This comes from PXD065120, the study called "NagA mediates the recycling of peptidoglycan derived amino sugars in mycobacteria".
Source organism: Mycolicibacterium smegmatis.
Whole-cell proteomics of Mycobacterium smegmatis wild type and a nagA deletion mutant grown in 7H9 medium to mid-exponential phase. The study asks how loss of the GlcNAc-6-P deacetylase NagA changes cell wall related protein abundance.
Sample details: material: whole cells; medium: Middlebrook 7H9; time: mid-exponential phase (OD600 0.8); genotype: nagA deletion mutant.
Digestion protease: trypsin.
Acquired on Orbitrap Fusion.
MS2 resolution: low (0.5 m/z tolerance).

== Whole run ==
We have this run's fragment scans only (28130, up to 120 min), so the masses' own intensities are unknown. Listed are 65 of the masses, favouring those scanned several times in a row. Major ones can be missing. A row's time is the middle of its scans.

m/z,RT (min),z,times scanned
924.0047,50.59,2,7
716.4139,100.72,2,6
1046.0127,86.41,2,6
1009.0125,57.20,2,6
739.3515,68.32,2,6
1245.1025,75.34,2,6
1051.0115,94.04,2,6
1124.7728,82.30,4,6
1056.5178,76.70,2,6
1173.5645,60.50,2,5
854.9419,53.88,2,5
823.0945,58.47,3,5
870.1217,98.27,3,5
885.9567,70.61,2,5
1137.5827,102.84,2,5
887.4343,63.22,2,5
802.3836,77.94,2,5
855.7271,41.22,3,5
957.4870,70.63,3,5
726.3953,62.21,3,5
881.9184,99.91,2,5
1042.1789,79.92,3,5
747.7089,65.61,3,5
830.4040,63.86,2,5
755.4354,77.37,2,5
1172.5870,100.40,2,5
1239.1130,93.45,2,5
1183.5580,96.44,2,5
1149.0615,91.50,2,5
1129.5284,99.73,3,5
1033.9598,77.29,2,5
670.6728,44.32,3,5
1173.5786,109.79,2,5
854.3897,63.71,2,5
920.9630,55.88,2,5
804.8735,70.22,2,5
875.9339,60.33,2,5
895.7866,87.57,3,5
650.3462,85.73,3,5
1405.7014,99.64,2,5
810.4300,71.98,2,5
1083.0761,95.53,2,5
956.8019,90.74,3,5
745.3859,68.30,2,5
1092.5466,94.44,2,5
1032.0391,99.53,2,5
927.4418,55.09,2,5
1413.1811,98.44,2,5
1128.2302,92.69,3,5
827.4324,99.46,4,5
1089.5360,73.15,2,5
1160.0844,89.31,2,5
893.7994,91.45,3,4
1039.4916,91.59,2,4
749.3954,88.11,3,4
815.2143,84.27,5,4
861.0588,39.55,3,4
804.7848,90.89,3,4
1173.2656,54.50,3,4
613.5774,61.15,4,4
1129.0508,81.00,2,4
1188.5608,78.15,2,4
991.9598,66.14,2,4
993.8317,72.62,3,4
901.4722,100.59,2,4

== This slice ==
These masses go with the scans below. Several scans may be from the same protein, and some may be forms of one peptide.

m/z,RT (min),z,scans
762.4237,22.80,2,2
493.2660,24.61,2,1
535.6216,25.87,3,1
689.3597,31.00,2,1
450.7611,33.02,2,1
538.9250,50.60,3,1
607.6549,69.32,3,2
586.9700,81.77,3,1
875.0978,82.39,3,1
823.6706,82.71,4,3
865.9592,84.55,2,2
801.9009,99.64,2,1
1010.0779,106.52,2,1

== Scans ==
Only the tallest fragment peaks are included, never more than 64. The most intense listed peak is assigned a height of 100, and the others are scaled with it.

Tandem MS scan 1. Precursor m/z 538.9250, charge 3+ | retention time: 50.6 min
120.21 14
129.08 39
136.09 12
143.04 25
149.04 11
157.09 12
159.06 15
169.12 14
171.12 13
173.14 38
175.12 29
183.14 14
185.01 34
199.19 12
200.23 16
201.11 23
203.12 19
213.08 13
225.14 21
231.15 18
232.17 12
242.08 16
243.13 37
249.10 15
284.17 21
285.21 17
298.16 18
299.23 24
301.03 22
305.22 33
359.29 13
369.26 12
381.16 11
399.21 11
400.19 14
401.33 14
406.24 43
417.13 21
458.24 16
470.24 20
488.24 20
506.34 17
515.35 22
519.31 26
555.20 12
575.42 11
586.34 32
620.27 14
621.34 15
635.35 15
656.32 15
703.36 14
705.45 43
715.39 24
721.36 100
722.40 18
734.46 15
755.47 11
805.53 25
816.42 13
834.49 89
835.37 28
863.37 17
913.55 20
Shortlist:
* DDDGSIVGTVTGVDHK (90%)
Protein: Acetyltransferase, GNAT family (MSMEI_2531, I7G8V0)
Interpreted peaks:
* 129.08 = y1-18
* 200.23 = y3(2+)
* 203.12 = a2
* 213.08 = b2-18
* 231.15 = b2
* 284.17 = y2
* 305.22 = y9(3+)
* 381.16 = y3-18
* 399.21 = y3
* 555.20 = y5
* 635.35 = y13(2+)
* 656.32 = y6
* 755.47 = y7
* 913.55 = y9

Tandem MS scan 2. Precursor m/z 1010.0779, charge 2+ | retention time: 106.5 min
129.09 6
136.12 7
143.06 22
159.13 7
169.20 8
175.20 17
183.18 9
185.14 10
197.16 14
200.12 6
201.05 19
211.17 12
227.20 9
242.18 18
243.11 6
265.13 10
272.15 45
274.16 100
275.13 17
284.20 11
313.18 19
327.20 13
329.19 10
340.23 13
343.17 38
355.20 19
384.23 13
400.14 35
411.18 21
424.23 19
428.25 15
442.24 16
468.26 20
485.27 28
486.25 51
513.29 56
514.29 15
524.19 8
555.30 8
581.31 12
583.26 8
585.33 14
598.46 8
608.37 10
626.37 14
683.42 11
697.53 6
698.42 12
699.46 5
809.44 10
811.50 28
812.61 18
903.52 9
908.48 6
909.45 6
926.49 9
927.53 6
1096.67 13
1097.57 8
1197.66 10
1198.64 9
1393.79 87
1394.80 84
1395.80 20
Shortlist:
* AAEAIGIPVTGIDLLVPDVR (99%)
Protein: Acetyltransferase, GNAT family (MSMEI_2531, I7G8V0)
Interpreted peaks:
* 143.06 = b2
* 175.20 = y1
* 272.15 = b3
* 274.16 = y2
* 343.17 = b4
* 428.25 = a5
* 468.26 = y4-18
* 485.27 = a6
* 486.25 = y4
* 513.29 = b6
* 514.29 = b6 isotope
* 585.33 = y5
* 598.46 = a7
* 608.37 = b7-18
* 626.37 = b7
* 697.53 = y13(2+)
* 698.42 = y6
* 699.46 = y6 isotope
* 811.50 = y7
* 812.61 = y7 isotope
* 908.48 = y8-18
* 926.49 = y8
* 927.53 = y8 isotope
* 1096.67 = y10
* 1097.57 = y10 isotope
* 1197.66 = y11
* 1393.79 = y13
* 1394.80 = y13 isotope

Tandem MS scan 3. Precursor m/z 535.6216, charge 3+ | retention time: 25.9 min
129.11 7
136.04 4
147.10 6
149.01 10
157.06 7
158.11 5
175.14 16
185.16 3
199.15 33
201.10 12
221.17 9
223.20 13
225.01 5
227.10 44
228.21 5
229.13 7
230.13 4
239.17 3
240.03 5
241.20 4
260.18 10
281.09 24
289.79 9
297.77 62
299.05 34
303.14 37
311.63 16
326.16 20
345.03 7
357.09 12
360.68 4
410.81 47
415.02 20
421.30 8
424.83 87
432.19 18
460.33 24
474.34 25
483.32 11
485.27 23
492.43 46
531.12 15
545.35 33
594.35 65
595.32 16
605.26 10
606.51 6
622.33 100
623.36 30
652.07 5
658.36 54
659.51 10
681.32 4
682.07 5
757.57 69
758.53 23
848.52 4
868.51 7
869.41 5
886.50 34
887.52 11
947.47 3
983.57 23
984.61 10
Shortlist:
* AREQHPEVLIEQR (99%)
Protein: Acetyltransferase, GNAT family (MSMEI_2531, I7G8V0)
Interpreted peaks:
* 157.06 = y1-18
* 175.14 = y1
* 303.14 = y2
* 311.63 = b5(2+)
* 357.09 = b3
* 360.68 = b6(2+)
* 424.83 = b7(2+)
* 432.19 = y3
* 474.34 = b8(2+)
* 483.32 = y8-18(2+)
* 485.27 = b4
* 492.43 = y8(2+)
* 531.12 = b9(2+)
* 545.35 = y4
* 594.35 = a5
* 605.26 = b5-17
* 622.33 = b5
* 623.36 = b5 isotope
* 652.07 = b11(2+)
* 658.36 = y5
* 659.51 = y5 isotope
* 757.57 = y6
* 758.53 = y6 isotope
* 848.52 = b7
* 868.51 = y7-18
* 886.50 = y7
* 887.52 = y7 isotope
* 947.47 = b8
* 983.57 = y8
* 984.61 = y8 isotope

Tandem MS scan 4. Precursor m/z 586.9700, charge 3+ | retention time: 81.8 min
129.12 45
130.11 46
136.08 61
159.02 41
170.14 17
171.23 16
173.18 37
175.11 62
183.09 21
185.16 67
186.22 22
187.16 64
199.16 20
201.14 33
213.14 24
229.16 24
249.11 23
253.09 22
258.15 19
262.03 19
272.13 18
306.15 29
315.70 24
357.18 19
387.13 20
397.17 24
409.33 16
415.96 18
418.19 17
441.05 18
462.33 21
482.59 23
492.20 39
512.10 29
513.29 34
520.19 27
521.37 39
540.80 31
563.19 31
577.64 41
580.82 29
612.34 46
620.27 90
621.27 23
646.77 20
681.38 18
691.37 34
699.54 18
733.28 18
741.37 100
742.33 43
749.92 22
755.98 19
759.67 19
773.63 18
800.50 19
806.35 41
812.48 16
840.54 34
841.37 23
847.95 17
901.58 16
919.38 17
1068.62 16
Shortlist:
* RGIWVEVLDAGAGEMR (99%)
Protein: Acetyltransferase, GNAT family (MSMEI_2531, I7G8V0)
Interpreted peaks:
* 129.12 = a1
* 159.02 = Imm-W
* 175.11 = y1
* 306.15 = y2
* 418.19 = y3-17
* 492.20 = y4
* 513.29 = b4
* 563.19 = y5
* 612.34 = b5
* 620.27 = y6
* 621.27 = y6 isotope
* 691.37 = y7
* 741.37 = b6
* 742.33 = b6 isotope
* 773.63 = y14(2+)
* 806.35 = y8
* 812.48 = a7
* 840.54 = b7
* 841.37 = b7 isotope
* 919.38 = y9
* 1068.62 = b9

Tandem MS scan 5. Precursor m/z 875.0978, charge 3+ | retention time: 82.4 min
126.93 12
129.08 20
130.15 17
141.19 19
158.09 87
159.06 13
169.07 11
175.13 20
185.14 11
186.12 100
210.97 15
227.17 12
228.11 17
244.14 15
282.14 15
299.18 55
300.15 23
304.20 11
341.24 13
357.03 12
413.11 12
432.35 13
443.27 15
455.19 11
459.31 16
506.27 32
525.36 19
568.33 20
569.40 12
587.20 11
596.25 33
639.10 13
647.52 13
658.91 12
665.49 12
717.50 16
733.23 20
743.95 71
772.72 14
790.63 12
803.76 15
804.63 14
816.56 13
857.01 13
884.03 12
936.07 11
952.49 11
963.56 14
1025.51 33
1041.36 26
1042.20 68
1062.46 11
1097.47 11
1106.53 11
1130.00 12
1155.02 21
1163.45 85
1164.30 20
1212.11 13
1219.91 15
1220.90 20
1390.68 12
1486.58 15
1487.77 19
Shortlist:
* NAINEPLFTHPPETVDDLNPYAR (99%)
Protein: Acetyltransferase, GNAT family (MSMEI_2531, I7G8V0)
Interpreted peaks:
* 158.09 = a2
* 169.07 = b2-17
* 175.13 = y1
* 186.12 = b2
* 228.11 = y2-18
* 282.14 = b3-17
* 299.18 = b3
* 413.11 = b4
* 506.27 = y4
* 743.95 = y13(2+)
* 963.56 = y8
* 1062.46 = y9
* 1106.53 = y19(2+)
* 1163.45 = y10 or y20(2+)
* 1219.91 = y21(2+)
* 1486.58 = y13

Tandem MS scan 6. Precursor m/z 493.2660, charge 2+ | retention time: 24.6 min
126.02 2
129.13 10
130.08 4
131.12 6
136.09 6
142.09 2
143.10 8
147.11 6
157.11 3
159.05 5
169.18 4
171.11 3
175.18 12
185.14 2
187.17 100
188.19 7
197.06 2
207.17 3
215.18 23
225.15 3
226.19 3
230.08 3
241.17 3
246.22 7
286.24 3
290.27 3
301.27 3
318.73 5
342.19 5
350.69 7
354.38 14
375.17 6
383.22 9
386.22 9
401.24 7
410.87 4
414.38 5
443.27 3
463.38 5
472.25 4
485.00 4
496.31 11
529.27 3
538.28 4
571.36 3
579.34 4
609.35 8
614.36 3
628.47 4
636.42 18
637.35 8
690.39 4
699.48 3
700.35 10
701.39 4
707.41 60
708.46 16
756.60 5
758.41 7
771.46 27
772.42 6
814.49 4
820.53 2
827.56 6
Shortlist:
* TLAGM[Oxidation]LHAR (99%)
Protein: Acetyltransferase, GNAT family (MSMEI_2531, I7G8V0)
Interpreted peaks:
* 157.11 = y1-18
* 175.18 = y1
* 187.17 = a2
* 215.18 = b2
* 246.22 = y2
* 286.24 = b3
* 383.22 = y3
* 386.22 = y7(2+)
* 472.25 = b5-18
* 496.31 = y4
* 700.35 = y6
* 701.39 = y6 isotope
* 771.46 = y7
* 772.42 = y7 isotope

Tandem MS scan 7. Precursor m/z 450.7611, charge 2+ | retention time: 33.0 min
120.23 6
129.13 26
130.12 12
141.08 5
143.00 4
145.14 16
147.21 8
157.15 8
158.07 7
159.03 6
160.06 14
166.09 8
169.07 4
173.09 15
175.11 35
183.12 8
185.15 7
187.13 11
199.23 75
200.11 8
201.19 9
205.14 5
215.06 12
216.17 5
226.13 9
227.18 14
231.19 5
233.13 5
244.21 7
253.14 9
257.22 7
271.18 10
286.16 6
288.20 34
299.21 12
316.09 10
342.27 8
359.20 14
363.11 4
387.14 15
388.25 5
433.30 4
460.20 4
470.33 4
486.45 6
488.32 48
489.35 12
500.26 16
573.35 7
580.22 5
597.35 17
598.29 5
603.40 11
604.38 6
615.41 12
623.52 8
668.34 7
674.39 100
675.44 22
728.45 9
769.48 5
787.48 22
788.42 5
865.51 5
Shortlist:
* IIADEAIR (98%)
Protein: Acetyltransferase, GNAT family (MSMEI_2531, I7G8V0)
Interpreted peaks:
* 157.15 = y1-18
* 175.11 = y1
* 199.23 = a2
* 227.18 = b2
* 271.18 = y2-17
* 288.20 = y2
* 342.27 = y3-17
* 359.20 = y3
* 470.33 = y4-18
* 488.32 = y4
* 489.35 = y4 isotope
* 603.40 = y5
* 604.38 = y5 isotope
* 674.39 = y6
* 675.44 = y6 isotope
* 769.48 = y7-18
* 787.48 = y7
* 788.42 = y7 isotope

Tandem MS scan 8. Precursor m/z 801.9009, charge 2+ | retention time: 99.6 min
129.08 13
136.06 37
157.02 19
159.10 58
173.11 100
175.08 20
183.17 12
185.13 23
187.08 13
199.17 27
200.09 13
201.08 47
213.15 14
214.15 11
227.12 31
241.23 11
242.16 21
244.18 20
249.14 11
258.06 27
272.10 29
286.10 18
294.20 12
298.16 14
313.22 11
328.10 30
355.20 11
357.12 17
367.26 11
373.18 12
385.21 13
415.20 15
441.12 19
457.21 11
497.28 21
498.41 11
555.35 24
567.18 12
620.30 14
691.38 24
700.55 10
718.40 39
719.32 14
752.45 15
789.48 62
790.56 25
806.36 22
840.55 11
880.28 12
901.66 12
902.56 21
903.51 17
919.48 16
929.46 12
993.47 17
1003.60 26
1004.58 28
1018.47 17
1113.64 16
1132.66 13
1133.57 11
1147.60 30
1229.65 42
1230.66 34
Compared with scan 4, this peptide measures about 156.10 Da lighter. Recurring here: scan 4's y1, y6, y7, y8 and y9. Moved by the same mass: scan 4's b4 to 357.12 (b3 here).
Shortlist:
* GIWVEVLDAGAGEMR (99%)
Protein: Acetyltransferase, GNAT family (MSMEI_2531, I7G8V0)
Interpreted peaks:
* 159.10 = Imm-W
* 175.08 = y1
* 357.12 = b3
* 620.30 = y6
* 691.38 = y7
* 806.36 = y8
* 919.48 = y9
* 1018.47 = y10
* 1147.60 = y11
* 1229.65 = y12-17
* 1230.66 = y12-17 isotope

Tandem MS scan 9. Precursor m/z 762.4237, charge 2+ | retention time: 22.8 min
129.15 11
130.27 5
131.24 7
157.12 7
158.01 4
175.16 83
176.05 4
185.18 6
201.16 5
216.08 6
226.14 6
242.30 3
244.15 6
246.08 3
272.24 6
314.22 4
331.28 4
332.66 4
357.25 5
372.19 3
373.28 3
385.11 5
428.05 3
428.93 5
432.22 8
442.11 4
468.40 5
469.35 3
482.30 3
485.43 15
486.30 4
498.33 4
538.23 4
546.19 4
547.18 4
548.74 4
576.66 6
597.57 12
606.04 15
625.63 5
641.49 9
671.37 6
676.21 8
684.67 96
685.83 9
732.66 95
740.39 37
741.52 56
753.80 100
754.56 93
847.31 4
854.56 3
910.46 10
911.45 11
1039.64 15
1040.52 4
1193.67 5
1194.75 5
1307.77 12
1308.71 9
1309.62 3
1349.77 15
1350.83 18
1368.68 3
Shortlist:
* LAEALQQERPGRR (99%)
Protein: Acetyltransferase, GNAT family (MSMEI_2531, I7G8V0)
Interpreted peaks:
* 175.16 = y1
* 185.18 = b2
* 314.22 = b3
* 331.28 = y2
* 357.25 = a4
* 468.40 = y4-17
* 485.43 = y4
* 486.30 = y4 isotope
* 498.33 = b5
* 606.04 = y10(2+)
* 641.49 = y5
* 753.80 = parent-18(2+)
* 1039.64 = b9
* 1040.52 = b9 isotope
* 1193.67 = b11
* 1349.77 = b12

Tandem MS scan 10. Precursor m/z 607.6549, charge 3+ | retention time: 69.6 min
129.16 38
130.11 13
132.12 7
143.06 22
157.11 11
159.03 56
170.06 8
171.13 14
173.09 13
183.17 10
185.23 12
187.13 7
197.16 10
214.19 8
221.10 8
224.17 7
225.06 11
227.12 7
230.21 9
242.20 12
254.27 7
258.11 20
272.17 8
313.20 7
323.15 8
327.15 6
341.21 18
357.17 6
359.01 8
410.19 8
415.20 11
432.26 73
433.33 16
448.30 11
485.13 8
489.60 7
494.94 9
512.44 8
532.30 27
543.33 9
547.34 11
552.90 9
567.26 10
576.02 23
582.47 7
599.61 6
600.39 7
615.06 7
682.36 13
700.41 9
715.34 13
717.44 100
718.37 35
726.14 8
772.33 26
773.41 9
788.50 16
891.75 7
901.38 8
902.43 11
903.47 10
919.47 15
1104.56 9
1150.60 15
Shortlist:
* GITVGVGSPEELDAALHR (90%)
Protein: Acetyltransferase, GNAT family (MSMEI_2531, I7G8V0)
Interpreted peaks:
* 143.06 = a2
* 171.13 = b2
* 254.27 = b3-18
* 272.17 = b3
* 410.19 = b5-18
* 432.26 = y12(3+)
* 567.26 = y5
* 576.02 = y10(2+)
* 682.36 = y6
* 726.14 = y14(2+)
* 1150.60 = y10

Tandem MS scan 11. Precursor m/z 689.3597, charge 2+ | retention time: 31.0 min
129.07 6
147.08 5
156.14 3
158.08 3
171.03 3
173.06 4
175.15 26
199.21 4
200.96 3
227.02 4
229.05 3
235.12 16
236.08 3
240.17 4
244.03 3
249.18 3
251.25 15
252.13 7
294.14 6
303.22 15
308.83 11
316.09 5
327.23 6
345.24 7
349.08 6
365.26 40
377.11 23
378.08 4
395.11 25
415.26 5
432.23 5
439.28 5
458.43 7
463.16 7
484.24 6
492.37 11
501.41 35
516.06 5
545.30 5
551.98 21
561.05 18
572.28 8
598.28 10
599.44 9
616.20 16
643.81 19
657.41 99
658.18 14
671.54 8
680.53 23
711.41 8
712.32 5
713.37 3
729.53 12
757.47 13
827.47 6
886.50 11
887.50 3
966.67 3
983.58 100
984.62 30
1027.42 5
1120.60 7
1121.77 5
Compared with scan 3, the neutral mass is about 227.14 Da lighter. Shared peaks include that scan's y1, y2, y3, y4, y6, y7 and y8. Moved by the same mass: scan 3's b5 to 395.11 (b3 here).
Shortlist:
* EQHPEVLIEQR (99%)
Protein: Acetyltransferase, GNAT family (MSMEI_2531, I7G8V0)
Interpreted peaks:
* 158.08 = y1-17
* 175.15 = y1
* 240.17 = b2-18
* 303.22 = y2
* 377.11 = b3-18
* 395.11 = b3
* 415.26 = y3-17
* 432.23 = y3
* 492.37 = b4 or y8(2+)
* 545.30 = y4
* 551.98 = y9-18(2+)
* 561.05 = y9(2+)
* 680.53 = parent-18(2+)
* 757.47 = y6
* 886.50 = y7
* 887.50 = y7 isotope
* 983.58 = y8
* 984.62 = y8 isotope
* 1120.60 = y9
* 1121.77 = y9 isotope

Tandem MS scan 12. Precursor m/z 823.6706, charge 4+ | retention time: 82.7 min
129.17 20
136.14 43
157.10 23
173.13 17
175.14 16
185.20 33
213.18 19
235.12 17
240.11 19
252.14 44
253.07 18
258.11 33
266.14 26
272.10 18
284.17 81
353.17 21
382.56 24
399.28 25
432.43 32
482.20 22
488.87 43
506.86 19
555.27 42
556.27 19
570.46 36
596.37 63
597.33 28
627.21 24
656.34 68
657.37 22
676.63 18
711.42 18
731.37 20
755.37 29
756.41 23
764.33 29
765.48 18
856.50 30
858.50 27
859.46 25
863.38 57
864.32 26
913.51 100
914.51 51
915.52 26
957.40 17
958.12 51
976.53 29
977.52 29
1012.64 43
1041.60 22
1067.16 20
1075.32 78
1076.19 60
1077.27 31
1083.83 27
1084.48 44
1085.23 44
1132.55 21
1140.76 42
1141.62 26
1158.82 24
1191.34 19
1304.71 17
Relative to scan 1, this peptide measures about 1676.90 Da heavier. The peaks in common include that scan's y2, y3, y5, y6, y7 and y9.
Shortlist:
* NHTENPAVIYLVAVRDDDGSIVGTVTGVDHK (99%)
Protein: Acetyltransferase, GNAT family (MSMEI_2531, I7G8V0)
Interpreted peaks:
* 129.17 = y1-18
* 136.14 = Imm-Y
* 235.12 = b2-17
* 252.14 = b2
* 266.14 = y2-18
* 284.17 = y2
* 353.17 = b3
* 399.28 = y3
* 432.43 = b8(2+)
* 482.20 = b4
* 488.87 = b9(2+)
* 506.86 = y10(2+)
* 555.27 = y5
* 556.27 = y5 isotope
* 570.46 = b10(2+)
* 596.37 = b5
* 597.33 = b5 isotope
* 656.34 = y6
* 657.37 = y6 isotope
* 676.63 = b12(2+)
* 755.37 = y7
* 764.33 = b7
* 765.48 = b7 isotope
* 856.50 = y8
* 863.38 = b8
* 864.32 = b8 isotope
* 913.51 = y9
* 914.51 = y9 isotope
* 976.53 = b9
* 1012.64 = y10
* 1084.48 = b20(2+)
* 1140.76 = b21(2+)
* 1158.82 = y22(2+)

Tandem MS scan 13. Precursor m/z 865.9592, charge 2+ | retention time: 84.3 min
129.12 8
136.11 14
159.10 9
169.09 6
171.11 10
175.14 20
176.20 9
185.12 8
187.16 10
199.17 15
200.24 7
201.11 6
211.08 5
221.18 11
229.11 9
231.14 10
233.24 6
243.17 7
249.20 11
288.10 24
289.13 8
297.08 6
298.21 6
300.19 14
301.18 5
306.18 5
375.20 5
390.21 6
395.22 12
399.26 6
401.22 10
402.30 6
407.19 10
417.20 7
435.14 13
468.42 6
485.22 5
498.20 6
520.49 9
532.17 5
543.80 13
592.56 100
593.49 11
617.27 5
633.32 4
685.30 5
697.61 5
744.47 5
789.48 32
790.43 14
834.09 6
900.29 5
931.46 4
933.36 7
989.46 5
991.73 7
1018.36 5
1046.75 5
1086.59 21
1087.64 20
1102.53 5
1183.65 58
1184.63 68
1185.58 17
Shortlist:
* FTGELPPAEPIGFTVR (99%)
Protein: Acetyltransferase, GNAT family (MSMEI_2531, I7G8V0)
Interpreted peaks:
* 175.14 = y1
* 221.18 = a2
* 231.14 = b2-18
* 249.20 = b2
* 288.10 = b3-18
* 306.18 = b3
* 375.20 = y3
* 407.19 = a4
* 417.20 = b4-18
* 435.14 = b4
* 543.80 = y10(2+)
* 592.56 = y11(2+)
* 617.27 = a6
* 789.48 = y7
* 790.43 = y7 isotope
* 989.46 = y9
* 1086.59 = y10
* 1183.65 = y11

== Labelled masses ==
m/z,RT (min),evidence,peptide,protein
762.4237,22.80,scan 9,LAEALQQERPGRR,"Acetyltransferase, GNAT family (I7G8V0)"
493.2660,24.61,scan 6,TLAGM[Oxidation]LHAR,"Acetyltransferase, GNAT family (I7G8V0)"
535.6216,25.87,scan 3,AREQHPEVLIEQR,"Acetyltransferase, GNAT family (I7G8V0)"
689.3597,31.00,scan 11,EQHPEVLIEQR,"Acetyltransferase, GNAT family (I7G8V0)"
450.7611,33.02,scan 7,IIADEAIR,"Acetyltransferase, GNAT family (I7G8V0)"
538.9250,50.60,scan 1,DDDGSIVGTVTGVDHK,"Acetyltransferase, GNAT family (I7G8V0)"
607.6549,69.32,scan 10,GITVGVGSPEELDAALHR,"Acetyltransferase, GNAT family (I7G8V0)"
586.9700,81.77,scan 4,RGIWVEVLDAGAGEMR,"Acetyltransferase, GNAT family (I7G8V0)"
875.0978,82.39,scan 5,NAINEPLFTHPPETVDDLNPYAR,"Acetyltransferase, GNAT family (I7G8V0)"
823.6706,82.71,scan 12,NHTENPAVIYLVAVRDDDGSIVGTVTGVDHK,"Acetyltransferase, GNAT family (I7G8V0)"
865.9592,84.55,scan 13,FTGELPPAEPIGFTVR,"Acetyltransferase, GNAT family (I7G8V0)"
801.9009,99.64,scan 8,GIWVEVLDAGAGEMR,"Acetyltransferase, GNAT family (I7G8V0)"
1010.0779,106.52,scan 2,AAEAIGIPVTGIDLLVPDVR,"Acetyltransferase, GNAT family (I7G8V0)"

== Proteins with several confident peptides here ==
- Scans 1, 2, 3, 4, 5, 6, 7, 8, 9, 10, 11, 12 and 13: 13 peptides of Acetyltransferase, GNAT family (MSMEI_2531, I7G8V0). These scans cover residues 85-97, 129-144, 175-205, 238-246, 283-329, 406-436 and 550-569 of its 621 residues.